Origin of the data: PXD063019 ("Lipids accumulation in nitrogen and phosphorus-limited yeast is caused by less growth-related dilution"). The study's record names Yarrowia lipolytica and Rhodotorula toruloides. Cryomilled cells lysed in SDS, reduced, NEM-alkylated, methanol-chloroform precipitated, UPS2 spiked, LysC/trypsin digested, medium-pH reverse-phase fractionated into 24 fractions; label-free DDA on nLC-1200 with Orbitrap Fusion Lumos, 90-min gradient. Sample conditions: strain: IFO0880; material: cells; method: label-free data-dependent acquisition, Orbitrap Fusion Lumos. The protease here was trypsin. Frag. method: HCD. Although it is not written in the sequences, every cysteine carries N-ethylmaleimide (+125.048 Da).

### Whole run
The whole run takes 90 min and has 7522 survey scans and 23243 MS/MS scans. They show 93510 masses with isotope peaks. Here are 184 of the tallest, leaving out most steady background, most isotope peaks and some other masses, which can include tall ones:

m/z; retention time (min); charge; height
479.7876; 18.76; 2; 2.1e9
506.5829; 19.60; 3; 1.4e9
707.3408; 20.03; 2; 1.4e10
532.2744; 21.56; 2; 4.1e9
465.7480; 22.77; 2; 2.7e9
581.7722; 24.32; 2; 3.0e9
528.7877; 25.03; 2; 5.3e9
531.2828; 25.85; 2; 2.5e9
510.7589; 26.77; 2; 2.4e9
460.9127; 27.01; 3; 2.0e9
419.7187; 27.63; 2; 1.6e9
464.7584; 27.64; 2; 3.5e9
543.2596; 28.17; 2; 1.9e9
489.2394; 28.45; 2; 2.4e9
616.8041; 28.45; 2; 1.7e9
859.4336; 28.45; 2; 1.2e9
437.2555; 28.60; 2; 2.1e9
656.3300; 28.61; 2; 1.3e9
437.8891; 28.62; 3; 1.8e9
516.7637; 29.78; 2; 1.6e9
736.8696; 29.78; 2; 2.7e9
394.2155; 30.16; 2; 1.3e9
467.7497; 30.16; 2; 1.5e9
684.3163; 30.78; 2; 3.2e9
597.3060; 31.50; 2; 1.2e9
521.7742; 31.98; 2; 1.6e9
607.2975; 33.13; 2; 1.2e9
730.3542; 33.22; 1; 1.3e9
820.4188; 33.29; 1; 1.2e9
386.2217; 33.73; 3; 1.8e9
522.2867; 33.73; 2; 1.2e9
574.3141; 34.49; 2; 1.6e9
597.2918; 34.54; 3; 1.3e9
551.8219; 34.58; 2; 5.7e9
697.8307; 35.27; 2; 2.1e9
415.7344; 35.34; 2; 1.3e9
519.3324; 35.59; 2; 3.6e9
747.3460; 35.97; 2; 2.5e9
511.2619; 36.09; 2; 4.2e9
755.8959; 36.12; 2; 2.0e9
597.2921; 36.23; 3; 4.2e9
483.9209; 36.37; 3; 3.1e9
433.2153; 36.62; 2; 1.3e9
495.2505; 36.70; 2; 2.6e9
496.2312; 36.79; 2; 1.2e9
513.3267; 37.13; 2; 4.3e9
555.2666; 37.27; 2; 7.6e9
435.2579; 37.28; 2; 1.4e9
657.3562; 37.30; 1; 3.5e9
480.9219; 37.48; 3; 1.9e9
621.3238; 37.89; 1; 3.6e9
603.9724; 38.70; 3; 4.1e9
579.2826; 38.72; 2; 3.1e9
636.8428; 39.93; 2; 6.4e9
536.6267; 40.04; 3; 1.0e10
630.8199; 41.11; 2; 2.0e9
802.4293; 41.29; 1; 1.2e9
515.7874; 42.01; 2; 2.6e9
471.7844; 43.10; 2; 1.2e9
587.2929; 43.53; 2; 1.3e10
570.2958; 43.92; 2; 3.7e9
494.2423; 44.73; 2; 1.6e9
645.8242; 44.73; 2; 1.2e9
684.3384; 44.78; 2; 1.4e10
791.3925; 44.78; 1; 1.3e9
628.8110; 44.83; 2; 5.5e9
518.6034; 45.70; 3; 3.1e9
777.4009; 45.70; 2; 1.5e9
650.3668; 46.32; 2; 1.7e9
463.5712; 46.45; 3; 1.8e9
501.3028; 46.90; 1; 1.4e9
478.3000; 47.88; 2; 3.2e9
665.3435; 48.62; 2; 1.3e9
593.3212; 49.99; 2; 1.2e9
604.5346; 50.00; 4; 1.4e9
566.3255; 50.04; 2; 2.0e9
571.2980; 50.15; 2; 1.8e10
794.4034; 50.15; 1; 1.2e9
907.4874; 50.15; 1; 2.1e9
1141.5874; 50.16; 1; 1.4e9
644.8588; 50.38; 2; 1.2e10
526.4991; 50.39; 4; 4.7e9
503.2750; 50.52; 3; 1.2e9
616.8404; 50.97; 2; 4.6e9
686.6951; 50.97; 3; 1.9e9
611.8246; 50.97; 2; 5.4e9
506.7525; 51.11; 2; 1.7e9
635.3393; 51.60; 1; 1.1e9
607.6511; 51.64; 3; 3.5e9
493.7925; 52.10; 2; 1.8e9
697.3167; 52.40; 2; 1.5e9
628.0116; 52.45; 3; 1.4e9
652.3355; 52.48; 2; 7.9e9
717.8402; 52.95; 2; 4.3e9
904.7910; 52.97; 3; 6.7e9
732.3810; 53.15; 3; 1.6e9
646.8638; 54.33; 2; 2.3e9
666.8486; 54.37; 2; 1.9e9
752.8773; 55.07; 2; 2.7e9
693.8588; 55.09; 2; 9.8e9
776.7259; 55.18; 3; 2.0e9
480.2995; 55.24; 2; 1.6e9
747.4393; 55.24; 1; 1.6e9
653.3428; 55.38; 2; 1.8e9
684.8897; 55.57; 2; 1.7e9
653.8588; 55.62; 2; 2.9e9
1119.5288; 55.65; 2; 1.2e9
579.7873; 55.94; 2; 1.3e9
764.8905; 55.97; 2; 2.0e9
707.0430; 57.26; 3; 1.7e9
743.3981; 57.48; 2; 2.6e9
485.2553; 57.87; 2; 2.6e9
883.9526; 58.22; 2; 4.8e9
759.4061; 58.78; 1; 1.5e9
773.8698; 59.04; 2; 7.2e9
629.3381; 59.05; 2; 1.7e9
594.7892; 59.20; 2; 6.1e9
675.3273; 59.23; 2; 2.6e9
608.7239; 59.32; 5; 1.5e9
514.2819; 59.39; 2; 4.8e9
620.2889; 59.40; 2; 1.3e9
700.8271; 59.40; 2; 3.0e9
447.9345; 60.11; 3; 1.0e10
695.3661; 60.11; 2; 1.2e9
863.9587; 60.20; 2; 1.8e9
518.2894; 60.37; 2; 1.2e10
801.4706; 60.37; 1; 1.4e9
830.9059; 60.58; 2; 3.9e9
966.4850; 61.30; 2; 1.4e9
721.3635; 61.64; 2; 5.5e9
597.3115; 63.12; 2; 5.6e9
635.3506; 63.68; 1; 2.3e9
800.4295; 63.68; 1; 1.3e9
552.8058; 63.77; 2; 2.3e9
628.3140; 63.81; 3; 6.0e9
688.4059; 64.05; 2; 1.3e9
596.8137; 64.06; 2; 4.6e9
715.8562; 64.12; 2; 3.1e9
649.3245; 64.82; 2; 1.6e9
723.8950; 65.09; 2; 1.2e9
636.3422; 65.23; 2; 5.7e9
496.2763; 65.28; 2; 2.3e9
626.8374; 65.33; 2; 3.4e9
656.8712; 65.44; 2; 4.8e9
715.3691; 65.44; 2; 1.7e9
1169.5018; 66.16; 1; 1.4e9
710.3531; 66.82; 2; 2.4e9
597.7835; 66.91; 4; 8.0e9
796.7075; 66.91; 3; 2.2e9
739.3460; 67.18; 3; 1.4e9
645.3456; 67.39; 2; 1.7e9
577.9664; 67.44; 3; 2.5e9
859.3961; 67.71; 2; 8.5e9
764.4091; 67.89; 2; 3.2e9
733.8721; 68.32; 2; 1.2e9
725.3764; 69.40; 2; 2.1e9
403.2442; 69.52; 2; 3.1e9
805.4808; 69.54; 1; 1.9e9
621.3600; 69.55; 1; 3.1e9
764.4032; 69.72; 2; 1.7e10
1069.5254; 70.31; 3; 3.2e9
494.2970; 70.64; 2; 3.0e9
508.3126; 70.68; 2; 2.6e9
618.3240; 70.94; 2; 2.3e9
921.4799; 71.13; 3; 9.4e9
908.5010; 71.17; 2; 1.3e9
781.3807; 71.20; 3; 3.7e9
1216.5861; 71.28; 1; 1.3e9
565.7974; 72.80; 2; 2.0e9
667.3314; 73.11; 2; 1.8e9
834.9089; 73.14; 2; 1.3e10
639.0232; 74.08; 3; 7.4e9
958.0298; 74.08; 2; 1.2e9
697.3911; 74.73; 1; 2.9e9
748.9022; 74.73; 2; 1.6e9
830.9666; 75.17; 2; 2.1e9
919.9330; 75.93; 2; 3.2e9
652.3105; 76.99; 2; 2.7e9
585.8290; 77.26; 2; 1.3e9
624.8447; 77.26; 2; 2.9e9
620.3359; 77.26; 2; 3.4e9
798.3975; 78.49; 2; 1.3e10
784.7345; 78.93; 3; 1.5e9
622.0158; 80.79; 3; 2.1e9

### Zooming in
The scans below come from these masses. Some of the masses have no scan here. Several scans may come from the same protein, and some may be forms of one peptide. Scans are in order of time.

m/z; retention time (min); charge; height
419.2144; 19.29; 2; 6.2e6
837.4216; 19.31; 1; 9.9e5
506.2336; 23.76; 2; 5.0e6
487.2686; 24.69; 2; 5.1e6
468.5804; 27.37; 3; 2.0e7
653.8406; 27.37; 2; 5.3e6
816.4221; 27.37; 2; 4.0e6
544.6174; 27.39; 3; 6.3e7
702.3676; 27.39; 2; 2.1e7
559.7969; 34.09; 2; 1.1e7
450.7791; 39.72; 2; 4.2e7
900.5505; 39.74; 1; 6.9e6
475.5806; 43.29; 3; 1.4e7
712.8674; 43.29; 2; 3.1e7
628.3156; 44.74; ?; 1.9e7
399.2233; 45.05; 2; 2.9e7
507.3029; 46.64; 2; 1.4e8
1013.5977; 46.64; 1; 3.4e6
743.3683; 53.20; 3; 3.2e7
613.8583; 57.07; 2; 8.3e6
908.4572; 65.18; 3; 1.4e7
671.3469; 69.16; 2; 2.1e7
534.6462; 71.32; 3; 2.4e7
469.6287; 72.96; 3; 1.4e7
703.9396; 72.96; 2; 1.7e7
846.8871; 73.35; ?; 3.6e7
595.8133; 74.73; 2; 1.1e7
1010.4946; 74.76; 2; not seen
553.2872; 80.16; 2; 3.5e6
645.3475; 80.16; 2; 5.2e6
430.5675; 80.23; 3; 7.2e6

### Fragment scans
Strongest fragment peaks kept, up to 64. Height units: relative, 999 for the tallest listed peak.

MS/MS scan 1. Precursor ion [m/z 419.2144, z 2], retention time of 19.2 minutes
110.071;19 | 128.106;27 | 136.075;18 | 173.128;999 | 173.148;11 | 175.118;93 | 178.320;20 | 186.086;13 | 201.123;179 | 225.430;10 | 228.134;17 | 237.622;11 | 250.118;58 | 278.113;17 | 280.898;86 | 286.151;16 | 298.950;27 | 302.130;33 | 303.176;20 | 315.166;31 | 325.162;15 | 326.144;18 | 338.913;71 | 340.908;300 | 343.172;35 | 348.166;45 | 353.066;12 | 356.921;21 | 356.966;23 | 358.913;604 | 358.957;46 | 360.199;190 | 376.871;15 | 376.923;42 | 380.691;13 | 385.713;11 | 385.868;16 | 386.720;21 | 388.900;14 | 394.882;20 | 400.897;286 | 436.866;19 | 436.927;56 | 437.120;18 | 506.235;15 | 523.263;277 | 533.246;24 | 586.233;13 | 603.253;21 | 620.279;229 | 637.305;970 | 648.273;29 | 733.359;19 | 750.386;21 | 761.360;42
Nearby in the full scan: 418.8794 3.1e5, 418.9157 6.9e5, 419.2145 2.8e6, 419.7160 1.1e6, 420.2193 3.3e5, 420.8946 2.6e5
Leading candidate: SLNYGQR
Probability: 0.99
Protein: RHTO0S02e05600g1_1 (RHTO0S_02e05600g, A0A061AHT5)
Fragment assignments: 173.128: a2; 637.305: y5; 523.263: y4; 620.279: y5-NH3; 360.199: y3; 201.123: b2; 175.118: y1; 250.118: NY-CO internal; 343.172: y3-NH3; 315.166: b3; 750.386: y6; 303.176: y2; 733.359: y6-NH3; 136.075: immonium Y; 228.134: LN internal; 278.113: NY internal; 286.151: y2-NH3; 506.235: y4-NH3; 186.086: GQ internal

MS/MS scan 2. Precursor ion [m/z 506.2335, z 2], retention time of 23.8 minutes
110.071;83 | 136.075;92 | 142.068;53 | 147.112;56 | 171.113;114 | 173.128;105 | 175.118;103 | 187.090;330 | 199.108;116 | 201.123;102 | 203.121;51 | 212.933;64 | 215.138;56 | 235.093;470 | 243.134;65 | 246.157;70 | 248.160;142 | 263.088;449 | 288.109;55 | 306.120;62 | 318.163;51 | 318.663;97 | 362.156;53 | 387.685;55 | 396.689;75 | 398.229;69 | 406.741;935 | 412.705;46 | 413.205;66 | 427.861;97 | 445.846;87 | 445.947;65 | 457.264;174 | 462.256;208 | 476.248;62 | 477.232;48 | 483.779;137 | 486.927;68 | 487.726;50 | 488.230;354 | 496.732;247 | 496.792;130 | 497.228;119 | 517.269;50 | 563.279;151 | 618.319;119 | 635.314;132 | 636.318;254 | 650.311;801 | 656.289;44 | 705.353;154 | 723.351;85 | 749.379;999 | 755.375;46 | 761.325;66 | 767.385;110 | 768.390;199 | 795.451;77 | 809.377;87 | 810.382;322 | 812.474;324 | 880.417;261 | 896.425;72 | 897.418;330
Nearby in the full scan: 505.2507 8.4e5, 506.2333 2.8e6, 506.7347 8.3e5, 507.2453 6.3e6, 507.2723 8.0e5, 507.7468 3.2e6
Leading candidate: MMVSSTEAR
Probability: 0.99
Protein: BY PROTMAP: gi|472582349|gb|EMS20041.1| regulator of nonsense transcripts 2 [Rhodosporidium toruloides NP11] gi|647400254|emb|CDR45549.1| RHTO0S11e01882g1_1 [Rhodosporidium toruloides] (FGENESH: predicted gene_3.66, A0A0K3C7R1)
Fragment assignments: 749.379: y7; 650.311: y6; 235.093: a2; 263.088: b2; 880.417: y8; 563.279: y5; 497.228: parent-H2O 2+; 175.118: y1; 246.157: y2; 476.248: y4; 362.156: b3

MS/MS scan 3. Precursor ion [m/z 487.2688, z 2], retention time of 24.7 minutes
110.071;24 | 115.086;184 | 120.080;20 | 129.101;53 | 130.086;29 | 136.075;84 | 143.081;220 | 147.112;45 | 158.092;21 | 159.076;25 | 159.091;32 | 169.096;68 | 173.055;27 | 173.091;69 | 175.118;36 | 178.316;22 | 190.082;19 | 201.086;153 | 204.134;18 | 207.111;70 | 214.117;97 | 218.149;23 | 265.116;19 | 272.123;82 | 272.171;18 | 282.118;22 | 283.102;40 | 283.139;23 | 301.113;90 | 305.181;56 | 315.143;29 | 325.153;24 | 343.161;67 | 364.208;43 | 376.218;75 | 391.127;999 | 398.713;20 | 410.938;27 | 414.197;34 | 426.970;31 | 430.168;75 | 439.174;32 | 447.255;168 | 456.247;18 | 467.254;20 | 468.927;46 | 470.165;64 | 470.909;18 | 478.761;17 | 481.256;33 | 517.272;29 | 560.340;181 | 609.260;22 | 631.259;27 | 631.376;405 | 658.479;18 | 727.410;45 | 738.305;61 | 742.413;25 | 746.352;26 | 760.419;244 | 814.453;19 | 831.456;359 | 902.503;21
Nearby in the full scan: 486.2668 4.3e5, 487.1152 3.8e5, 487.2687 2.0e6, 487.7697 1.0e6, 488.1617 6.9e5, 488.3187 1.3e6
Leading candidate: AAAEAIAASAK
Probability: 0.99
Protein: U1 small nuclear ribonucleoprotein 70 kDa (FGENESH: predicted gene_15.42, A0A0K3CR10)
Fragment assignments: 631.376: y7; 831.456: y9; 760.419: y8; 143.081: b2; 115.086: a2; 560.340: y6; 447.255: y5; 201.086: AE internal; 214.117: b3; 272.123: AAE internal; 376.218: y4; 173.091: AE-CO internal; 343.161: b4; 305.181: y3; 129.101: y1-H2O; 147.112: y1; 414.197: b5; 130.086: y1-NH3; 159.076: AS internal; 742.413: y8-H2O; 325.153: b4-H2O; 218.149: y2

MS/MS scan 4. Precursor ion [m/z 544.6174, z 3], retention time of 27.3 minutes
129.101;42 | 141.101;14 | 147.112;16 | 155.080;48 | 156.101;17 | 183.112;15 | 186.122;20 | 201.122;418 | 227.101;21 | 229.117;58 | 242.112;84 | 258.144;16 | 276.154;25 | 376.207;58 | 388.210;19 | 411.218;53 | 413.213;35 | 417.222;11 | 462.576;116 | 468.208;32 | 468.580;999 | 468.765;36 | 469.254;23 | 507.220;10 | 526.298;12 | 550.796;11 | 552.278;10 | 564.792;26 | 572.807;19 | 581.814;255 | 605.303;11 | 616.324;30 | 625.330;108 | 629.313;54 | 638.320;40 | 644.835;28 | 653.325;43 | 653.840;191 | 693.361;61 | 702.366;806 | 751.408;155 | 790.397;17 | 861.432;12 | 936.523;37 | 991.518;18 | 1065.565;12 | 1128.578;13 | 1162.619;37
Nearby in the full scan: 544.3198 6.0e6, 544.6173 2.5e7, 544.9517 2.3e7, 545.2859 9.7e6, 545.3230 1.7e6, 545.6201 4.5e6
Leading candidate: DIPGSPEGKPQIHEK
Probability: 0.99
Protein: NADH-ubiquinone oxidoreductase (AAT19DRAFT_15947, A0A061AH69)
Fragment assignments: 468.580: y13 3+; 702.366: y13 2+; 201.122: a2; 581.814: y10 2+; 653.840: y12 2+; 751.408: y6; 625.330: y11 2+; 242.112: PGS internal; 693.361: y13-H2O 2+; 376.207: y6 2+; 229.117: b2; 155.080: PG internal; 129.101: y1-H2O; 936.523: y8; 1162.619: y10; 468.765: y8 2+; 413.213: y3; 468.208: PGSPE internal; 616.324: y11-H2O 2+; 644.835: y12-H2O 2+; 276.154: y2; 227.101: PE internal; 186.122: GK internal; 572.807: y10-H2O 2+; 147.112: y1; 258.144: y2-H2O; 526.298: y4; 1065.565: y9; 605.303: PQIHE internal

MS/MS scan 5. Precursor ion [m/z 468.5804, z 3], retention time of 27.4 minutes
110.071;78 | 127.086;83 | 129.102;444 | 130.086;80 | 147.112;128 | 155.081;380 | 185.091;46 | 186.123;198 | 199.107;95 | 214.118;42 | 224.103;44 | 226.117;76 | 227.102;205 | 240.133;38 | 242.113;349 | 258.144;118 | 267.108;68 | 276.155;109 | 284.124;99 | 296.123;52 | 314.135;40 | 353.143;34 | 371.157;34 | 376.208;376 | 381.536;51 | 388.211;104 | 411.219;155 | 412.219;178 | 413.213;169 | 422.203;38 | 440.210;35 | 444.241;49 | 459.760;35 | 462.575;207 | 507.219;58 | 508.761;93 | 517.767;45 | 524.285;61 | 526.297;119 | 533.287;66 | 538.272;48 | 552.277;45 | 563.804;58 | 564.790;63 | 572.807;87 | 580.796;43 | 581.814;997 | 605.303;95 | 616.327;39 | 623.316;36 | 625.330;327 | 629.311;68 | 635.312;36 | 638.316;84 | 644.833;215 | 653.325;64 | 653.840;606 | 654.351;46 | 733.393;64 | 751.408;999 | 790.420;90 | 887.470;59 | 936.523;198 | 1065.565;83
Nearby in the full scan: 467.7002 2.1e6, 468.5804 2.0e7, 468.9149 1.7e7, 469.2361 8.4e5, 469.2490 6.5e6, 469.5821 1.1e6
Against scan 4, this peptide measures about 228.11 Da lighter. The two peak together, so the shorter may have broken off the longer in the ion source. Shared peaks include that scan's y4, y6, y6 2+, y8, y9, y10 2+, y11 2+ and y12 2+.
Leading candidate: PGSPEGKPQIHEK
Probability: 0.99
Protein: NADH-ubiquinone oxidoreductase (AAT19DRAFT_15947, A0A061AH69)
Fragment assignments: 751.408: y6; 581.814: y10 2+; 653.840: y12 2+; 129.102: y1-H2O; 155.081: b2; 376.208: y6 2+; 242.113: b3; 625.330: y11 2+; 644.833: y12-H2O 2+; 462.575: parent-H2O 3+; 227.102: PE internal; 936.523: y8; 186.123: GK internal; 412.219: PEGK internal; 413.213: y3; 147.112: y1; 526.297: y4; 258.144: y2-H2O; 276.155: y2; 388.211: y10 3+; 284.124: PEG internal; 199.107: PE-CO internal; 605.303: PQIHE internal; 572.807: y10-H2O 2+; 1065.565: y9; 127.086: a2; 130.086: y1-NH3; 110.071: immonium H; 226.117: PQ internal; 629.311: b12 2+; 267.108: HE internal; 533.287: y9 2+; 653.325: b7; 733.393: y6-H2O; 564.790: b11 2+; 524.285: y9-H2O 2+; 507.219: b6-H2O; 296.123: SPE-H2O internal; 185.091: SP internal; 654.351: y5; 224.103: b3-H2O; 214.118: a3; 314.135: SPE internal; 616.327: y11-H2O 2+; 635.312: b7-H2O; 459.760: y8-H2O 2+; 371.157: GSPE internal

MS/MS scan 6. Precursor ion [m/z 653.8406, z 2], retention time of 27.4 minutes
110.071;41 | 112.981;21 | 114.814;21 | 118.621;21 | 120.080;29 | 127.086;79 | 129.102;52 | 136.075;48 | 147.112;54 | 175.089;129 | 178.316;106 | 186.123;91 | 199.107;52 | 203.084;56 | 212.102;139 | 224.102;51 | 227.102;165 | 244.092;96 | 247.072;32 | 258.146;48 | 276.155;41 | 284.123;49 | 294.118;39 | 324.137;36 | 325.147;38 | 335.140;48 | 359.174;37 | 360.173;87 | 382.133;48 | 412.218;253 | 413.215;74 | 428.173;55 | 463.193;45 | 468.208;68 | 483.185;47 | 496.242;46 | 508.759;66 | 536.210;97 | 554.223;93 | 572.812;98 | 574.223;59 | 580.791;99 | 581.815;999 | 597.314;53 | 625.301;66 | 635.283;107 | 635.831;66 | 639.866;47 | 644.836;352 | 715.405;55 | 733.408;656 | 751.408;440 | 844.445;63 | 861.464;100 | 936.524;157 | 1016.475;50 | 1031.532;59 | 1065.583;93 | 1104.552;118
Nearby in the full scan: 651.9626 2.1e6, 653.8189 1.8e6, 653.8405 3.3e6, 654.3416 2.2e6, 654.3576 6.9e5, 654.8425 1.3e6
Compared with scan 5, the neutral mass is about 97.05 Da lighter. The two peak together, so the shorter may have broken off the longer in the ion source. Shared peaks include scan 5's y1, y2, y3, y6, y8, y9 and y10 2+. Moved by the same mass, divided by the ion's charge: scan 5's b12 2+ to 580.791 (b11 2+ here).
Leading candidate: GSPEGKPQIHEK
Probability: 0.99
Protein: NADH-ubiquinone oxidoreductase (AAT19DRAFT_15947, A0A061AH69)
Fragment assignments: 581.815: y10 2+; 733.408: y6-H2O; 751.408: y6; 644.836: parent-H2O 2+; 412.218: PEGK internal; 227.102: PE internal; 936.524: y8; 580.791: b11 2+; 572.812: y10-H2O 2+; 1065.583: y9; 186.123: GK internal; 413.215: y3; 1031.532: b10; 428.173: b5; 147.112: y1; 199.107: PE-CO internal; 129.102: y1-H2O; 224.102: b3-H2O; 284.123: PEG internal; 258.146: y2-H2O; 276.155: y2; 110.071: immonium H

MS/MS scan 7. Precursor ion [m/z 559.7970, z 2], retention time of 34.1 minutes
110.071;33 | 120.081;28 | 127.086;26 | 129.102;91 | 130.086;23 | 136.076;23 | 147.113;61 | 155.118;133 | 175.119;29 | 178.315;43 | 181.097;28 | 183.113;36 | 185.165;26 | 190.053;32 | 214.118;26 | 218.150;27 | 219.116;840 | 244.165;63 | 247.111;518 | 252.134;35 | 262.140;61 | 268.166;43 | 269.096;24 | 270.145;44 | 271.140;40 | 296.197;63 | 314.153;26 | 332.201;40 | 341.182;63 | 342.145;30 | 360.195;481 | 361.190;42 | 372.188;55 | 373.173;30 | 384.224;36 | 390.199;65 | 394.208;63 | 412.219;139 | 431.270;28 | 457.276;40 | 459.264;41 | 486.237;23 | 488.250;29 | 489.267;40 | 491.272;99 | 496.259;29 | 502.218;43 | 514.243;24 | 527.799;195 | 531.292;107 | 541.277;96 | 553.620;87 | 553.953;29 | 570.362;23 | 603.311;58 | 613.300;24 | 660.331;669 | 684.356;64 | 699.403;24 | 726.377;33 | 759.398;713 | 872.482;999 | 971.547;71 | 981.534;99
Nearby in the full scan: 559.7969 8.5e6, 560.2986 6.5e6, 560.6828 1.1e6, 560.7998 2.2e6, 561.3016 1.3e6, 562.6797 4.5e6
Leading candidate: M(ox)VLVGNVQDK
Probability: 0.99
Protein: ribose-phosphate diphosphokinase (RHTO0S_20e01882g, A0A061BFP0)
Fragment assignments: 872.482: y8; 219.116: a2; 759.398: y7; 660.331: y6; 247.111: b2; 360.195: b3; 527.799: parent-CH4SO 2+; 129.102: y1-H2O; 971.547: y9; 390.199: y3; 296.197: b3-CH4SO; 147.113: y1; 262.140: y2; 603.311: y5; 372.188: y3-H2O; 459.264: b4; 271.140: VGN internal; 489.267: y4; 332.201: a3; 183.113: b2-CH4SO; 384.224: LVGN internal; 373.173: y3-NH3; 431.270: a4; 214.118: NV internal; 613.300: b6-NH3; 130.086: y1-NH3

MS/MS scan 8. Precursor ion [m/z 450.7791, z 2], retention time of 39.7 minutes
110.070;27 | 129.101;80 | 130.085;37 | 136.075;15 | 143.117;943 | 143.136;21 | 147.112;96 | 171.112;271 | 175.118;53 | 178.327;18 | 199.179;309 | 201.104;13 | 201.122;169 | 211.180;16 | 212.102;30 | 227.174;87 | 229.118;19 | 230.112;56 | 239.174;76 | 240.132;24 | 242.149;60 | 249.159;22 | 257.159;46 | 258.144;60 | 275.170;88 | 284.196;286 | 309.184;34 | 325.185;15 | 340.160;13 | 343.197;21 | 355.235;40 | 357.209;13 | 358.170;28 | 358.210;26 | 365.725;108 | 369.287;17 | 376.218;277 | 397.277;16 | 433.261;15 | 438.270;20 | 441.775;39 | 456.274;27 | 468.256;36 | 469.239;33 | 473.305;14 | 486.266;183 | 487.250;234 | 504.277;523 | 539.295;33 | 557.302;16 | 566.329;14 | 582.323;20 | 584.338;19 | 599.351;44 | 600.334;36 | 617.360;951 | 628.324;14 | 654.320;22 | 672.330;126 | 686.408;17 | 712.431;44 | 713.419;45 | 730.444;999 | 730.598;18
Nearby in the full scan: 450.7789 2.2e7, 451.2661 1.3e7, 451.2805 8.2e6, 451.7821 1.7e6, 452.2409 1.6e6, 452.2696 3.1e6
Leading candidate: GLLIQTQK
Probability: 0.99
Protein: RHTO0S06e01002g1_1 (RHTO0S_06e01002g, A0A061B2W1)
Fragment assignments: 730.444: y6; 617.360: y5; 143.117: a2; 504.277: y4; 199.179: LL-CO internal; 284.196: b3; 376.218: y3; 171.112: b2; 487.250: y4-NH3; 486.266: y4-H2O; 365.725: y6 2+; 147.112: y1; 275.170: y2; 227.174: LL internal; 129.101: y1-H2O; 258.144: y2-NH3; 242.149: IQ internal; 230.112: QT internal; 257.159: y2-H2O; 713.419: y6-NH3; 712.431: y6-H2O; 599.351: y5-H2O; 355.235: LIQ internal; 441.775: parent-H2O 2+; 130.085: y1-NH3; 600.334: y5-NH3; 309.184: y5 2+; 212.102: QT-H2O internal; 358.170: QTQ internal; 358.210: y3-H2O; 343.197: IQT internal; 369.287: a4; 397.277: b4; 325.185: IQT-H2O internal; 340.160: QTQ-H2O internal; 357.209: y6-NH3 2+

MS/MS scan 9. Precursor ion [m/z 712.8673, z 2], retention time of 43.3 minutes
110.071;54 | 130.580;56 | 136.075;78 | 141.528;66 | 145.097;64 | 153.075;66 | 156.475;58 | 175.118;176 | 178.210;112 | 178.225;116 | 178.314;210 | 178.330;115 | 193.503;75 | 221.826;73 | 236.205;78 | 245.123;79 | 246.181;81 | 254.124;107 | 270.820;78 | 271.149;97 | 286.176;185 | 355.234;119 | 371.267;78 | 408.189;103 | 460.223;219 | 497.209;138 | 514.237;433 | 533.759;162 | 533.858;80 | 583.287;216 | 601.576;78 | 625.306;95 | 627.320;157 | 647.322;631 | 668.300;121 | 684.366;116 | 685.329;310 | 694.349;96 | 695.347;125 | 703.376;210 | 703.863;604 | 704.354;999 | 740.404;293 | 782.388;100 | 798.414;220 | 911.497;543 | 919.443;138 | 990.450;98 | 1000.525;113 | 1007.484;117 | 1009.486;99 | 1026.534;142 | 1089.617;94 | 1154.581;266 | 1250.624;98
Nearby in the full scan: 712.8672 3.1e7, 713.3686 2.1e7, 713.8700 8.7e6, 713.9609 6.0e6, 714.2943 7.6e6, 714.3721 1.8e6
Leading candidate: NRQDILPYYSR
Probability: 0.99
Protein: BY PROTMAP: gi|472582349|gb|EMS20041.1| regulator of nonsense transcripts 2 [Rhodosporidium toruloides NP11] gi|647400254|emb|CDR45549.1| RHTO0S11e01882g1_1 [Rhodosporidium toruloides] (FGENESH: predicted gene_3.66, A0A0K3C7R1)
Fragment assignments: 704.354: parent-NH3 2+; 703.863: parent-H2O 2+; 911.497: y7; 514.237: b4; 685.329: y5; 740.404: b6; 1154.581: y9; 798.414: y6; 175.118: y1; 627.320: b5; 497.209: b4-NH3; 668.300: y5-NH3; 1000.525: b8; 254.124: b2-NH3; 408.189: y3-NH3; 1250.624: b10; 271.149: b2; 245.123: y2-NH3; 136.075: immonium Y

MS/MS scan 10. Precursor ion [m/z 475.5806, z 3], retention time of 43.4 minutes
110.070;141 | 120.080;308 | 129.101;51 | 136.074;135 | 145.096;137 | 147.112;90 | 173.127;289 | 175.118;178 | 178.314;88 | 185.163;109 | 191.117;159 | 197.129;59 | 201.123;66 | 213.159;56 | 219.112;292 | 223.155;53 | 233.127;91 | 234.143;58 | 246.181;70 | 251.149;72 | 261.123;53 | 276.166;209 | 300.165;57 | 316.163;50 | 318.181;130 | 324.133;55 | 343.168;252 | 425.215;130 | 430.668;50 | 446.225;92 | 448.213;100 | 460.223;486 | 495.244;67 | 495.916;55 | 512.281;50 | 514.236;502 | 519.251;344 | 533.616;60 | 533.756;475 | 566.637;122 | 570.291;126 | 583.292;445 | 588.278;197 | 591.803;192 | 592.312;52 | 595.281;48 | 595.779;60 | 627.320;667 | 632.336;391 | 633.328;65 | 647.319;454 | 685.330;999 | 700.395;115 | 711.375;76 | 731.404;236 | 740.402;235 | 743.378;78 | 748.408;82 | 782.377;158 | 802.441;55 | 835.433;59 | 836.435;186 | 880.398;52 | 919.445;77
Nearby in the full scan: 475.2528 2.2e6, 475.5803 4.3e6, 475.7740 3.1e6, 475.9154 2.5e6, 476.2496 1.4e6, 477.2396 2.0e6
Same neutral mass as scan 9, at another charge and at about the same time. Recurring here: scan 9's b4, b5, b6, y1 and y5.
Leading candidate: NRQDILPYYSR
Probability: 0.99
Protein: BY PROTMAP: gi|472582349|gb|EMS20041.1| regulator of nonsense transcripts 2 [Rhodosporidium toruloides NP11] gi|647400254|emb|CDR45549.1| RHTO0S11e01882g1_1 [Rhodosporidium toruloides] (FGENESH: predicted gene_3.66, A0A0K3C7R1)
Fragment assignments: 685.330: y5; 627.320: b5; 514.236: b4; 343.168: y5 2+; 740.402: b6; 588.278: y4; 175.118: y1; 136.074: immonium Y; 425.215: y3
Likely also present: FAVIAGDTR, 2+, precursor 475.26. Ions: 219.112: b2; 276.166: y2; 318.181: b3; 448.213: y4; 519.251: y5; 632.336: y6; 731.404: y7; 802.441: y8

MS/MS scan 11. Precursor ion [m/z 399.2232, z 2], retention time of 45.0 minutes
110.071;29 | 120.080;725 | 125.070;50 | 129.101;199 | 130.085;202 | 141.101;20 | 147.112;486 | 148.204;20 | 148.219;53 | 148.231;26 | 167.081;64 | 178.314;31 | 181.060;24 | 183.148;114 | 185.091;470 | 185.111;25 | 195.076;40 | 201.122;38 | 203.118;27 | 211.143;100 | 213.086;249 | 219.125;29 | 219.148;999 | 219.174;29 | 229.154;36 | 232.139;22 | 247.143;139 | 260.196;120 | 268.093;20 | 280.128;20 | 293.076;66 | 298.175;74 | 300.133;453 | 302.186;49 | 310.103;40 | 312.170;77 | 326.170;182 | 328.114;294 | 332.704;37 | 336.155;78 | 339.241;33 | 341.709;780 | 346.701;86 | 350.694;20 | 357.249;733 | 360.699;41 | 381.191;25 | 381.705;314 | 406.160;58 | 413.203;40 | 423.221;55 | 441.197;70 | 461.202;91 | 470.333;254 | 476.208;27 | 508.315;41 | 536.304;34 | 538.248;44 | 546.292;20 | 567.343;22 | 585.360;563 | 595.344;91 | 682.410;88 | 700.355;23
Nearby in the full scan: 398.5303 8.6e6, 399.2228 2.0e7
Leading candidate: DPDLPLK
Probability: 0.99
Protein: U1 small nuclear ribonucleoprotein 70 kDa (FGENESH: predicted gene_15.42, A0A0K3CR10)
Fragment assignments: 341.709: y6 2+; 357.249: y3; 585.360: y5; 147.112: y1; 185.091: a2; 328.114: b3; 470.333: y4; 213.086: b2; 130.085: y1-NH3; 129.101: y1-H2O; 326.170: PDL internal; 260.196: y2; 183.148: LP-CO internal; 211.143: LP internal; 682.410: y6; 441.197: b4; 423.221: PDLP internal; 538.248: b5; 310.103: b3-H2O; 195.076: b2-H2O; 413.203: a4; 332.704: y6-H2O 2+; 536.304: PDLPL internal; 339.241: y3-H2O; 567.343: y5-H2O

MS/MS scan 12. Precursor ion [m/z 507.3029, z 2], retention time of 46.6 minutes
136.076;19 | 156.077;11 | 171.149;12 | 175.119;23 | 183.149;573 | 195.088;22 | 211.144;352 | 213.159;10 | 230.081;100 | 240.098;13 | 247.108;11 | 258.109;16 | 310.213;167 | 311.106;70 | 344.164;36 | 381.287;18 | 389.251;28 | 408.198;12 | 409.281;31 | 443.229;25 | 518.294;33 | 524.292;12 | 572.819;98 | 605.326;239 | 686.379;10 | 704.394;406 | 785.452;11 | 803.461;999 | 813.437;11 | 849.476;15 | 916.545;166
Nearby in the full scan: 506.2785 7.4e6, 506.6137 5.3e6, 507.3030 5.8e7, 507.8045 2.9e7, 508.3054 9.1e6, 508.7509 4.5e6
Leading candidate: PIVVSETLR
Probability: 0.99
Protein: U1 small nuclear ribonucleoprotein 70 kDa (FGENESH: predicted gene_15.42, A0A0K3CR10)
Fragment assignments: 803.461: y7; 183.149: a2; 704.394: y6; 211.144: b2; 605.326: y5; 310.213: b3; 916.545: y8; 518.294: y4; 409.281: b4; 389.251: y3; 175.119: y1; 381.287: a4; 785.452: y7-H2O; 213.159: IV internal; 686.379: y6-H2O

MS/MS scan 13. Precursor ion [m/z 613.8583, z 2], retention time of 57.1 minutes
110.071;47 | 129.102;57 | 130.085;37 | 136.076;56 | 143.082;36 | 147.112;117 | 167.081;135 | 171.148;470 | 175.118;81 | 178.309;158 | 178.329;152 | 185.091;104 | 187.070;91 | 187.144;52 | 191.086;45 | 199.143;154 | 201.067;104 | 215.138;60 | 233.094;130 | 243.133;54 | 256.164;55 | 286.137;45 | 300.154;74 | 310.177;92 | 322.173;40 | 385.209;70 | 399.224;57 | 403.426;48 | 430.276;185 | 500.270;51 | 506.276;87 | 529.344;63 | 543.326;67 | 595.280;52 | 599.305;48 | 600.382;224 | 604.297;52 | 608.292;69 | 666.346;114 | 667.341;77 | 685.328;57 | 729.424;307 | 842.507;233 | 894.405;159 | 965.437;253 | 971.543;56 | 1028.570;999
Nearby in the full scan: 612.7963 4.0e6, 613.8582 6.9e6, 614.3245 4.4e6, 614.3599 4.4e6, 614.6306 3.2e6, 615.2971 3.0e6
Leading candidate: VVGELEAVGVVR
Probability: 0.99
Protein: BY PROTMAP: gi|472582349|gb|EMS20041.1| regulator of nonsense transcripts 2 [Rhodosporidium toruloides NP11] gi|647400254|emb|CDR45549.1| RHTO0S11e01882g1_1 [Rhodosporidium toruloides] (FGENESH: predicted gene_3.66, A0A0K3C7R1)
Fragment assignments: 1028.570: y10; 171.148: a2; 729.424: y7; 842.507: y8; 600.382: y6; 430.276: y4; 199.143: b2; 187.070: GE internal; 506.276: y10-NH3 2+; 175.118: y1; 300.154: GEL internal; 385.209: b4; 529.344: y5; 215.138: EL-CO internal; 399.224: VGEL internal; 971.543: y9; 256.164: b3; 243.133: EL internal; 286.137: VGE internal

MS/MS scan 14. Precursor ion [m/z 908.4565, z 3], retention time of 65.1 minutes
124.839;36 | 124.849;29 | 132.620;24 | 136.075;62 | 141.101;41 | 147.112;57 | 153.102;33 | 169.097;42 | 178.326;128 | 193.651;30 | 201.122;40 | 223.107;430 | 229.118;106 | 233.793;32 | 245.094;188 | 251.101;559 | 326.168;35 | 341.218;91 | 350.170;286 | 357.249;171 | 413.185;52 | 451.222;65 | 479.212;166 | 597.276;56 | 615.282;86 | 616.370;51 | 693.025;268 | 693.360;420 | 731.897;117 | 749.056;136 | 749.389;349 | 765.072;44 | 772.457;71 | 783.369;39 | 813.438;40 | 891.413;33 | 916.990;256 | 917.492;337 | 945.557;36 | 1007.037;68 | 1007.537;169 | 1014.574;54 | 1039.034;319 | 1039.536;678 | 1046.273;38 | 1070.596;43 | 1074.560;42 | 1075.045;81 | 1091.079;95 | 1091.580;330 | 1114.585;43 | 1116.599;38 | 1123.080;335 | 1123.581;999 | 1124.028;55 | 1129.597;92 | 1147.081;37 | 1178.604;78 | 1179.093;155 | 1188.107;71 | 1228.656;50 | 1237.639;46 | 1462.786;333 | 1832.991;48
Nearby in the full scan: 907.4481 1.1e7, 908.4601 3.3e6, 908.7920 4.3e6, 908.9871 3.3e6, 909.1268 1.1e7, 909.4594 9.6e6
Leading candidate: SYVEPAPM(ox)PSSVPHVDELGVTSAPLK
Probability: 0.99
Protein: NADH-ubiquinone oxidoreductase (AAT19DRAFT_15947, A0A061AH69)
Fragment assignments: 1039.536: y20 2+ M+1; 251.101: b2; 223.107: a2; 917.492: y18 2+ M+1; 1123.080: y22 2+; 1462.786: y14; 1039.034: y20 2+; 350.170: b3; 916.990: y18 2+; 245.094: PM(ox) internal; 357.249: y3; 479.212: b4; 1179.093: y23-NH3 2+; 731.897: y14 2+; 229.118: VE internal; 1091.079: y22-CH4SO 2+; 1129.597: y11; 615.282: PM(ox)PSSV internal; 1178.604: y23-H2O 2+; 772.457: y8; 1007.037: y20-CH4SO 2+; 136.075: immonium Y; 147.112: y1; 1014.574: y10; 413.185: PAPM(ox) internal; 616.370: y6; 1228.656: y12; 1832.991: y18; 169.097: PA internal; 1074.560: y21 2+; 141.101: PA-CO internal; 201.122: VT internal; 326.168: VEP internal

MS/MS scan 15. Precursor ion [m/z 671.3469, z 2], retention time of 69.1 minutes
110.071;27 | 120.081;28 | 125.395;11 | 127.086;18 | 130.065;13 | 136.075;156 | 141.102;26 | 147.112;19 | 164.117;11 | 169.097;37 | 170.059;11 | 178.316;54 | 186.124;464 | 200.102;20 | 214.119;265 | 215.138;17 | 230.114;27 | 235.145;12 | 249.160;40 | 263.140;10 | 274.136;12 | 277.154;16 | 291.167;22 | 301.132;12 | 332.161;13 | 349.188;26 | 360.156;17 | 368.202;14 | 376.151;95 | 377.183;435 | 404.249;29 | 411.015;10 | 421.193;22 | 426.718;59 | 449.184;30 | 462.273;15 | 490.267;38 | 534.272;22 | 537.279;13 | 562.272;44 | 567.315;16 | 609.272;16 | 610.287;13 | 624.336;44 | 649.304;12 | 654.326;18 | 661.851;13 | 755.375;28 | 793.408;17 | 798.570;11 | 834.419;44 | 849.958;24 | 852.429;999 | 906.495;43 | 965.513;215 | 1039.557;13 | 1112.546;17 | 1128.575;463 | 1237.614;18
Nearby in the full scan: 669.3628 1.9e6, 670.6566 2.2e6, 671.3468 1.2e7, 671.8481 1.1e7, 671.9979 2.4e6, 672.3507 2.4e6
Leading candidate: NVYIPMGYLSGK
Probability: 0.99
Protein: Terpene cyclase/mutase family member (FGENESH: predicted gene_1.780, A0A0K3C5H0)
Fragment assignments: 852.429: y8; 186.124: a2; 1128.575: y10; 377.183: b3; 214.119: b2; 965.513: y9; 136.075: immonium Y; 426.718: y8 2+; 834.419: y8-H2O; 562.272: PMGYL internal; 624.336: y6; 249.160: YI-CO internal; 490.267: b4; 449.184: PMGY internal; 404.249: y4; 755.375: y7; 349.188: a3; 291.167: y3; 147.112: y1; 360.156: b3-NH3; 567.315: y5; 277.154: YI internal; 462.273: a4; 235.145: VY-CO internal; 649.304: PMGYLS internal; 263.140: VY internal

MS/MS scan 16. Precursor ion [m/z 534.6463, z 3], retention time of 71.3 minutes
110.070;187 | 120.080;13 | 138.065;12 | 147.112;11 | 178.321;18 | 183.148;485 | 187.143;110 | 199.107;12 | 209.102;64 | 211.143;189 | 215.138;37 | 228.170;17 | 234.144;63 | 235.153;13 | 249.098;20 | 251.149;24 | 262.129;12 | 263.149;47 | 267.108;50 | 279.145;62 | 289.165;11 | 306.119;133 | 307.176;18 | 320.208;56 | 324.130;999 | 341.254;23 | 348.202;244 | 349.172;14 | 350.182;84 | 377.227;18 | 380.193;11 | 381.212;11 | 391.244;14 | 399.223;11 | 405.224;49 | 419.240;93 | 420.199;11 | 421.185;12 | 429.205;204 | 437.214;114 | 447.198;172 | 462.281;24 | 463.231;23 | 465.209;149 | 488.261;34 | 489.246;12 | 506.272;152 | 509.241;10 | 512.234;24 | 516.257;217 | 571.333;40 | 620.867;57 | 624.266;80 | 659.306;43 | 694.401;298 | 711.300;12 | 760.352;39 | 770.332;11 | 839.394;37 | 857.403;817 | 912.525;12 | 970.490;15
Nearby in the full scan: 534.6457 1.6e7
Leading candidate: TLFVGRLPLEVTEK
Probability: 0.50
Protein: U1 small nuclear ribonucleoprotein 70 kDa (FGENESH: predicted gene_15.42, A0A0K3CR10), if the peptide is right
Fragment assignments: 694.401: y12 2+; 187.143: a2; 620.867: y11 2+; 571.333: y10 2+; 215.138: b2; 120.080: immonium F; 399.223: y7-H2O 2+; 147.112: y1

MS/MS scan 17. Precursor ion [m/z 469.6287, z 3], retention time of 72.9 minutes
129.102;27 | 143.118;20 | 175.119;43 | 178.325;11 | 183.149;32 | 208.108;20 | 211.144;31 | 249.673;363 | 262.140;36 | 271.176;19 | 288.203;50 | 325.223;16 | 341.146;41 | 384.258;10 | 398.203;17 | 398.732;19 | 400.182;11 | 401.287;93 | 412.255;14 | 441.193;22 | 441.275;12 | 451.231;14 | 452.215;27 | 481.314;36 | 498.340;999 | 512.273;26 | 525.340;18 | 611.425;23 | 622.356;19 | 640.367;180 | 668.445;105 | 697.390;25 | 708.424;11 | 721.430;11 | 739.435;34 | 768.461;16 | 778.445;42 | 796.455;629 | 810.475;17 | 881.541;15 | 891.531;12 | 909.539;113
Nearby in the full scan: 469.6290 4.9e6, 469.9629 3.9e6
Leading candidate: KPVSLDVGIPLIR
Probability: 0.99
Protein: BY PROTMAP: gi|472582349|gb|EMS20041.1| regulator of nonsense transcripts 2 [Rhodosporidium toruloides NP11] gi|647400254|emb|CDR45549.1| RHTO0S11e01882g1_1 [Rhodosporidium toruloides] (FGENESH: predicted gene_3.66, A0A0K3C7R1)
Fragment assignments: 498.340: y4; 796.455: b8; 249.673: y4 2+; 640.367: b6; 909.539: b9; 668.445: y6; 401.287: y3; 288.203: y2; 175.119: y1; 778.445: b8-H2O; 481.314: y4-NH3; 739.435: b7; 183.149: IP-CO internal; 211.144: IP internal; 512.273: PVSLD internal; 611.425: y5; 622.356: b6-H2O; 271.176: y2-NH3; 398.732: b8 2+; 525.340: b5; 768.461: a8; 325.223: b3; 881.541: a9; 412.255: b4; 891.531: b9-H2O; 721.430: b7-H2O; 384.258: y7 2+

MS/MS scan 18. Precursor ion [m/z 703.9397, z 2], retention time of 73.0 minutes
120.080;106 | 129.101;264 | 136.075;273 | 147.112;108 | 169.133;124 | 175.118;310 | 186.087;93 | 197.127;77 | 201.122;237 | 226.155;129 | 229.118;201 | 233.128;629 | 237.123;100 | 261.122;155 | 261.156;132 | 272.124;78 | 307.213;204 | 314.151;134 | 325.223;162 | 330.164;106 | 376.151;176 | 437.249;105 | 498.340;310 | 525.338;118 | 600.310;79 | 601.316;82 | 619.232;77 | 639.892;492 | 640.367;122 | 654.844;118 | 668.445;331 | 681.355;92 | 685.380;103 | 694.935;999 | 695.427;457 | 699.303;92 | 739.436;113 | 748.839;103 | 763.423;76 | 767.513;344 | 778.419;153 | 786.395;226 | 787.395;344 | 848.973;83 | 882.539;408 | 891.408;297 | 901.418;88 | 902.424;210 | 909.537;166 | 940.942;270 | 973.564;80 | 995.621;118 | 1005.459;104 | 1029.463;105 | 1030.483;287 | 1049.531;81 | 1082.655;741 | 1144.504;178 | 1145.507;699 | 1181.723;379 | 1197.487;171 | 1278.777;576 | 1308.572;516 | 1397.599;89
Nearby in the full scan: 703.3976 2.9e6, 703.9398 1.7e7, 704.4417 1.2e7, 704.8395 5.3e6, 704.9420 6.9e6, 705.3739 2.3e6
The same neutral mass as scan 17, in a different charge state and at about the same time. Recurring here: scan 17's b3, b5, b6, b7, b9, y1, y4 and y6.
Leading candidate: KPVSLDVGIPLIR
Probability: 0.99
Protein: BY PROTMAP: gi|472582349|gb|EMS20041.1| regulator of nonsense transcripts 2 [Rhodosporidium toruloides NP11] gi|647400254|emb|CDR45549.1| RHTO0S11e01882g1_1 [Rhodosporidium toruloides] (FGENESH: predicted gene_3.66, A0A0K3C7R1)
Fragment assignments: 694.935: parent-H2O 2+; 1082.655: y10; 1278.777: y12; 639.892: y12 2+; 695.427: parent-NH3 2+; 882.539: y8; 1181.723: y11; 767.513: y7; 668.445: y6; 175.118: y1; 498.340: y4; 201.122: SL internal; 307.213: b3-H2O; 229.118: LD internal; 909.537: b9; 325.223: b3; 226.155: b2; 169.133: PV-CO internal; 640.367: b6; 525.338: b5; 995.621: y9; 739.436: b7; 272.124: DVG internal; 197.127: PV internal

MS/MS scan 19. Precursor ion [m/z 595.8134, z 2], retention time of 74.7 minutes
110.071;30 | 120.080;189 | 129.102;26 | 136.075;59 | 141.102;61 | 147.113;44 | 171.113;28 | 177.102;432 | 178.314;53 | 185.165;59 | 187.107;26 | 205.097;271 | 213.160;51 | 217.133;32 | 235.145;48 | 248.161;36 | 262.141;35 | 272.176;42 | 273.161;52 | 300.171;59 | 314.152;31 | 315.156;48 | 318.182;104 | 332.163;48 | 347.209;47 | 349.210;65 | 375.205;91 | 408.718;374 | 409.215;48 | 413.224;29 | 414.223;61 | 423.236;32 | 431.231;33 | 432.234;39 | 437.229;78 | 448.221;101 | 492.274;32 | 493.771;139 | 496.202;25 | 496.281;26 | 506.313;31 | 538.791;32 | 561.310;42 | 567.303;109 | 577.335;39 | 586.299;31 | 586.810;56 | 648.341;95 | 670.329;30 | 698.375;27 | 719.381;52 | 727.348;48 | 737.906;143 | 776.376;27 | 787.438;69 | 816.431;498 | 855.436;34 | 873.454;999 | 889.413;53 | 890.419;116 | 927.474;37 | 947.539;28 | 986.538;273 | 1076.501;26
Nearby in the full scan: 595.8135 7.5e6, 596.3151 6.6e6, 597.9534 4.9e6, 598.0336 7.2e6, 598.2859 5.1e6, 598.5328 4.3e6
Leading candidate: GFLGPASLWDK
Probability: 0.99
Protein: rRNA adenine N(6)-methyltransferase (FGENESH: predicted gene_16.130, A0A0K3CQG8)
Fragment assignments: 873.454: y8; 816.431: y7; 177.102: a2; 408.718: y7 2+; 986.538: y9; 205.097: b2; 120.080: immonium F; 493.771: y9 2+; 567.303: y10 2+; 318.182: b3; 448.221: y3; 648.341: y5; 375.205: b4; 437.229: y8 2+; 300.171: b3-H2O; 586.810: parent-H2O 2+; 719.381: y6; 347.209: a4; 147.113: y1; 561.310: y4; 262.141: y2; 855.436: y8-H2O; 171.113: LG internal; 129.102: y1-H2O

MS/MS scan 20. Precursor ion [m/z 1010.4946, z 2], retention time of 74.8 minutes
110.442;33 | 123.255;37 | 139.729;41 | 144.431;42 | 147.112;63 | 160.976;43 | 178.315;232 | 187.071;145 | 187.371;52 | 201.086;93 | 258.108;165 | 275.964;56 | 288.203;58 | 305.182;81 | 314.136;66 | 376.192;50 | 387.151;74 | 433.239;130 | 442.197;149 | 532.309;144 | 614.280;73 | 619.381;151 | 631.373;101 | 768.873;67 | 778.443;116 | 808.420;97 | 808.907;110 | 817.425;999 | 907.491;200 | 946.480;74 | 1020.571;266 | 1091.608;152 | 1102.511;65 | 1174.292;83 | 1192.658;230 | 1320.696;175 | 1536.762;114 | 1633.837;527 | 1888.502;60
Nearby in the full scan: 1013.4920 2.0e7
Leading candidate: GEAEPSEQTALEFVVQSAK
Probability: 0.99
Protein: RHTO0S02e05600g1_1 (RHTO0S_02e05600g, A0A061AHT5)
Fragment assignments: 817.425: y15 2+; 1633.837: y15; 1020.571: y9; 1192.658: y11; 907.491: y8; 258.108: b3; 1091.608: y10; 187.071: b2; 532.309: y5; 433.239: y4; 778.443: y7; 808.907: y15-NH3 2+; 631.373: y6; 808.420: y15-H2O 2+; 201.086: EA internal; 305.182: y3; 387.151: b4; 614.280: PSEQTA internal; 314.136: EPS internal; 147.112: y1

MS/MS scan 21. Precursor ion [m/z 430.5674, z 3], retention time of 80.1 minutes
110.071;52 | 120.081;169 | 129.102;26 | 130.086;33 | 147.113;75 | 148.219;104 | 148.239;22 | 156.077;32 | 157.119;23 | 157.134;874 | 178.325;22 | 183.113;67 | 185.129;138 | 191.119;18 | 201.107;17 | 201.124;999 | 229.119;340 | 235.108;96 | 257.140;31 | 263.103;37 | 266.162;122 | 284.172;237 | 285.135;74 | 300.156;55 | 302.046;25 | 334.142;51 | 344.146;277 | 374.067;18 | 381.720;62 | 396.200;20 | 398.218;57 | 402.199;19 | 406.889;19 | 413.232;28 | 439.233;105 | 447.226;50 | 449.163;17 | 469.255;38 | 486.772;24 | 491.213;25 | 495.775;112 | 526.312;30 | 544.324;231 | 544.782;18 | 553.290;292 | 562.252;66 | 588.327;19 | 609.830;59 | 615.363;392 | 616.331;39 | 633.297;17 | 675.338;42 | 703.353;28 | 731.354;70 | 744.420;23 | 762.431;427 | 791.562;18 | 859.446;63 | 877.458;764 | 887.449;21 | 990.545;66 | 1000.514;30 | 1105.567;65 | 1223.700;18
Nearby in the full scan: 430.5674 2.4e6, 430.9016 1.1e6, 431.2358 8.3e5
Leading candidate: ALDLDFALFHK
Probability: 0.99
Protein: ribose-phosphate diphosphokinase (RHTO0S_20e01882g, A0A061BFP0)
Fragment assignments: 201.124: LD-CO internal; 157.134: a2; 877.458: y7; 762.431: y6; 615.363: y5; 229.119: LD internal; 553.290: y9 2+; 344.146: DLD internal; 284.172: y2; 544.324: y4; 120.081: immonium F; 185.129: b2; 266.162: y2-H2O; 495.775: y8 2+; 439.233: y7 2+; 235.108: DF-CO internal; 147.113: y1; 285.135: FH internal; 990.545: y8; 1105.567: y9; 381.720: y6 2+; 609.830: y10 2+; 398.218: LFH internal; 300.156: b3; 110.071: immonium H; 334.142: DFA internal; 447.226: LDFA internal; 675.338: b6; 469.255: ALFH internal; 263.103: DF internal; 130.086: y1-NH3; 257.140: FH-CO internal; 526.312: y4-H2O; 413.232: y3-H2O; 129.102: y1-H2O; 491.213: DLDF internal; 486.772: y8-H2O 2+; 406.889: y10 3+

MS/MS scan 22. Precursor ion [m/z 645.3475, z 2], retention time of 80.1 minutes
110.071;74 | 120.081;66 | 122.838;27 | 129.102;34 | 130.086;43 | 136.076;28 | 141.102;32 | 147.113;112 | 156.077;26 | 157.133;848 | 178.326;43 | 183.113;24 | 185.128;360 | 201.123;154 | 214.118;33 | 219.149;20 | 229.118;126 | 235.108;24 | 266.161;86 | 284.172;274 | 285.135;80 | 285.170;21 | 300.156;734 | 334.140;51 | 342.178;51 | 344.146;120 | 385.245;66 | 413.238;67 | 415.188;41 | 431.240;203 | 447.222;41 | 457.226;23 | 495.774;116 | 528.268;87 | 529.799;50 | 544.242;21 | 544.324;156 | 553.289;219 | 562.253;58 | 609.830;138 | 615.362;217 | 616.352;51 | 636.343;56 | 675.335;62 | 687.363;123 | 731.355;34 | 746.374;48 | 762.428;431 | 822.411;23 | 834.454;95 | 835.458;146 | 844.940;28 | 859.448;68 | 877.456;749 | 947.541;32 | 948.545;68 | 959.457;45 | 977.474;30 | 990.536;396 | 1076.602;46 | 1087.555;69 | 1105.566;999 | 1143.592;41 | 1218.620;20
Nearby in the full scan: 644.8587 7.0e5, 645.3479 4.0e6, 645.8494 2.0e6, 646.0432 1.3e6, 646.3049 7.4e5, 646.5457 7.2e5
The same neutral mass as scan 21, in a different charge state and at about the same time. Shared peaks include scan 21's y5, y6, y7, y8, y8 2+, y9, y9 2+ and y10 2+.
Leading candidate: ALDLDFALFHK
Probability: 0.99
Protein: ribose-phosphate diphosphokinase (RHTO0S_20e01882g, A0A061BFP0)
Fragment assignments: 1105.566: y9; 157.133: a2; 877.456: y7; 300.156: b3; 762.428: y6; 990.536: y8; 185.128: b2; 284.172: y2; 553.289: y9 2+; 615.362: y5; 431.240: y3; 544.324: y4; 201.123: LD-CO internal; 609.830: y10 2+; 229.118: LD internal; 344.146: DLD internal; 495.774: y8 2+; 147.113: y1; 528.268: b5; 266.161: y2-H2O; 285.135: FH internal; 110.071: immonium H; 1087.555: y9-H2O; 859.448: b8; 413.238: b4; 385.245: a4; 120.081: immonium F; 675.335: b6; 636.343: parent-H2O 2+; 334.140: DFA internal; 746.374: b7; 130.086: y1-NH3; 1143.592: b10; 447.222: LDFA internal; 129.102: y1-H2O; 457.226: LDLD internal

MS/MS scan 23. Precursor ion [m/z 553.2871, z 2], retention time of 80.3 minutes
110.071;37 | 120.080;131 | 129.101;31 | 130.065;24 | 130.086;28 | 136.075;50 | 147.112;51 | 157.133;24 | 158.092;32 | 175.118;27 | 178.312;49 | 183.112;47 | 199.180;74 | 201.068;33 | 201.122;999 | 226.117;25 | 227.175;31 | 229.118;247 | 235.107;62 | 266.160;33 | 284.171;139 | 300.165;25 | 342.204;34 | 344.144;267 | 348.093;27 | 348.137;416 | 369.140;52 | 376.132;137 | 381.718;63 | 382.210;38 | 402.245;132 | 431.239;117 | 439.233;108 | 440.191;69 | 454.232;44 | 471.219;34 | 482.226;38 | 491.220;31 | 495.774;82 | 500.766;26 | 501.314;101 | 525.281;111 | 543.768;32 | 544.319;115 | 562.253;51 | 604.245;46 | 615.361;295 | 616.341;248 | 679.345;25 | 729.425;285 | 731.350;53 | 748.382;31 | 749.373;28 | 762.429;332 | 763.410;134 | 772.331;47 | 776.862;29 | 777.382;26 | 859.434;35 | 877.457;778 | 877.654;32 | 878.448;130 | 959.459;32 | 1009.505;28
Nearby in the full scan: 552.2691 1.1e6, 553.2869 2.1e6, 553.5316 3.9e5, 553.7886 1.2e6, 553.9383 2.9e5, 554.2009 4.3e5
Against scan 21, this peptide measures about 184.12 Da lighter. Shared peaks include that scan's y2, y4, y5, y6, y6 2+, y7, y7 2+ and y8 2+.
Leading candidate: DLDFALFHK
Probability: 0.99
Protein: ribose-phosphate diphosphokinase (RHTO0S_20e01882g, A0A061BFP0)
Fragment assignments: 201.122: a2; 877.457: y7; 762.429: y6; 615.361: y5; 344.144: b3; 229.118: b2; 284.171: y2; 120.080: immonium F; 431.239: y3; 544.319: y4; 439.233: y7 2+; 495.774: y8 2+; 381.718: y6 2+; 562.253: b5; 147.112: y1; 110.071: immonium H; 266.160: y2-H2O; 959.459: b8; 129.101: y1-H2O; 130.086: y1-NH3

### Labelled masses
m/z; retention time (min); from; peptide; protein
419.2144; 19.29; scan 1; SLNYGQR; RHTO0S02e05600g1_1 (A0A061AHT5)
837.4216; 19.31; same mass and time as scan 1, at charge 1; SLNYGQR; RHTO0S02e05600g1_1 (A0A061AHT5)
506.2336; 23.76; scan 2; MMVSSTEAR; BY PROTMAP: gi|472582349|gb|EMS20041.1| regulator of nonsense transcripts 2 [Rhodosporidium toruloides NP11] gi|647400254|emb|CDR45549.1| RHTO0S11e01882g1_1 [Rhodosporidium toruloides] (A0A0K3C7R1)
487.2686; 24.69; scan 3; AAAEAIAASAK; U1 small nuclear ribonucleoprotein 70 kDa (A0A0K3CR10)
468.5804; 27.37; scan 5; PGSPEGKPQIHEK; NADH-ubiquinone oxidoreductase (A0A061AH69)
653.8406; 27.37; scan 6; GSPEGKPQIHEK; NADH-ubiquinone oxidoreductase (A0A061AH69)
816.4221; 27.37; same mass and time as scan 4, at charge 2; DIPGSPEGKPQIHEK; NADH-ubiquinone oxidoreductase (A0A061AH69)
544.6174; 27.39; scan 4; DIPGSPEGKPQIHEK; NADH-ubiquinone oxidoreductase (A0A061AH69)
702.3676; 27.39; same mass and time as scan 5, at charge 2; PGSPEGKPQIHEK; NADH-ubiquinone oxidoreductase (A0A061AH69)
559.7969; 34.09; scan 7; M(ox)VLVGNVQDK; ribose-phosphate diphosphokinase (A0A061BFP0)
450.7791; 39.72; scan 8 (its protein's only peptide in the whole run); GLLIQTQK; RHTO0S06e01002g1_1 (A0A061B2W1) (rests on one peptide)
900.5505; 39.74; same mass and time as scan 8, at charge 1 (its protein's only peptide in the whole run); GLLIQTQK; RHTO0S06e01002g1_1 (A0A061B2W1) (rests on one peptide)
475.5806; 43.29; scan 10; NRQDILPYYSR; BY PROTMAP: gi|472582349|gb|EMS20041.1| regulator of nonsense transcripts 2 [Rhodosporidium toruloides NP11] gi|647400254|emb|CDR45549.1| RHTO0S11e01882g1_1 [Rhodosporidium toruloides] (A0A0K3C7R1)
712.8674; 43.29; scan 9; NRQDILPYYSR; BY PROTMAP: gi|472582349|gb|EMS20041.1| regulator of nonsense transcripts 2 [Rhodosporidium toruloides NP11] gi|647400254|emb|CDR45549.1| RHTO0S11e01882g1_1 [Rhodosporidium toruloides] (A0A0K3C7R1)
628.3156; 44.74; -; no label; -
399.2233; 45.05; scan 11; DPDLPLK; U1 small nuclear ribonucleoprotein 70 kDa (A0A0K3CR10)
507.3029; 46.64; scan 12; PIVVSETLR; U1 small nuclear ribonucleoprotein 70 kDa (A0A0K3CR10)
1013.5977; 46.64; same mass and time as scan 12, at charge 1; PIVVSETLR; U1 small nuclear ribonucleoprotein 70 kDa (A0A0K3CR10)
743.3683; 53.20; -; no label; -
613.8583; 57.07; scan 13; VVGELEAVGVVR; BY PROTMAP: gi|472582349|gb|EMS20041.1| regulator of nonsense transcripts 2 [Rhodosporidium toruloides NP11] gi|647400254|emb|CDR45549.1| RHTO0S11e01882g1_1 [Rhodosporidium toruloides] (A0A0K3C7R1)
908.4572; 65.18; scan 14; SYVEPAPM(ox)PSSVPHVDELGVTSAPLK; NADH-ubiquinone oxidoreductase (A0A061AH69)
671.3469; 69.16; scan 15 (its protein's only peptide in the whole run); NVYIPMGYLSGK; Terpene cyclase/mutase family member (A0A0K3C5H0) (rests on one peptide)
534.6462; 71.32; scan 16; TLFVGRLPLEVTEK (uncertain); U1 small nuclear ribonucleoprotein 70 kDa (A0A0K3CR10), if the peptide is right
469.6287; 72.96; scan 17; KPVSLDVGIPLIR; BY PROTMAP: gi|472582349|gb|EMS20041.1| regulator of nonsense transcripts 2 [Rhodosporidium toruloides NP11] gi|647400254|emb|CDR45549.1| RHTO0S11e01882g1_1 [Rhodosporidium toruloides] (A0A0K3C7R1)
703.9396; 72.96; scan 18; KPVSLDVGIPLIR; BY PROTMAP: gi|472582349|gb|EMS20041.1| regulator of nonsense transcripts 2 [Rhodosporidium toruloides NP11] gi|647400254|emb|CDR45549.1| RHTO0S11e01882g1_1 [Rhodosporidium toruloides] (A0A0K3C7R1)
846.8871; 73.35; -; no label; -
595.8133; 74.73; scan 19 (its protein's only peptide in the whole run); GFLGPASLWDK; rRNA adenine N(6)-methyltransferase (A0A0K3CQG8) (rests on one peptide)
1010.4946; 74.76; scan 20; GEAEPSEQTALEFVVQSAK; RHTO0S02e05600g1_1 (A0A061AHT5)
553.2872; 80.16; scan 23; DLDFALFHK; ribose-phosphate diphosphokinase (A0A061BFP0)
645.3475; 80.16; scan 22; ALDLDFALFHK; ribose-phosphate diphosphokinase (A0A061BFP0)
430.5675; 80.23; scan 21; ALDLDFALFHK; ribose-phosphate diphosphokinase (A0A061BFP0)

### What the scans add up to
- Scans 1 and 20: 2 peptides of RHTO0S02e05600g1_1 (RHTO0S_02e05600g, A0A061AHT5). These scans cover residues 101-107 and 143-161 of its 629 residues.
- Scans 2, 9, 10, 13, 17 and 18: 4 peptides of BY PROTMAP: gi|472582349|gb|EMS20041.1| regulator of nonsense transcripts 2 [Rhodosporidium toruloides NP11] gi|647400254|emb|CDR45549.1| RHTO0S11e01882g1_1 [Rhodosporidium toruloides] (FGENESH: predicted gene_3.66, A0A0K3C7R1). These scans cover residues 165-176, 505-515, 963-971 and 976-988 of its 1120 residues.
- Scans 3, 11 and 12: 3 peptides of U1 small nuclear ribonucleoprotein 70 kDa (FGENESH: predicted gene_15.42, A0A0K3CR10). These scans cover residues 30-36, 46-54 and 138-148 of its 475 residues. Scan 16 may belong here too.
- Scans 4, 5, 6 and 14: 4 peptides of NADH-ubiquinone oxidoreductase (AAT19DRAFT_15947, A0A061AH69). These scans cover residues 13-38 and 131-145 of its 155 residues.
- Scans 7, 21, 22 and 23: 3 peptides of ribose-phosphate diphosphokinase (RHTO0S_20e01882g, A0A061BFP0). These scans cover residues 192-202 and 213-222 of its 365 residues.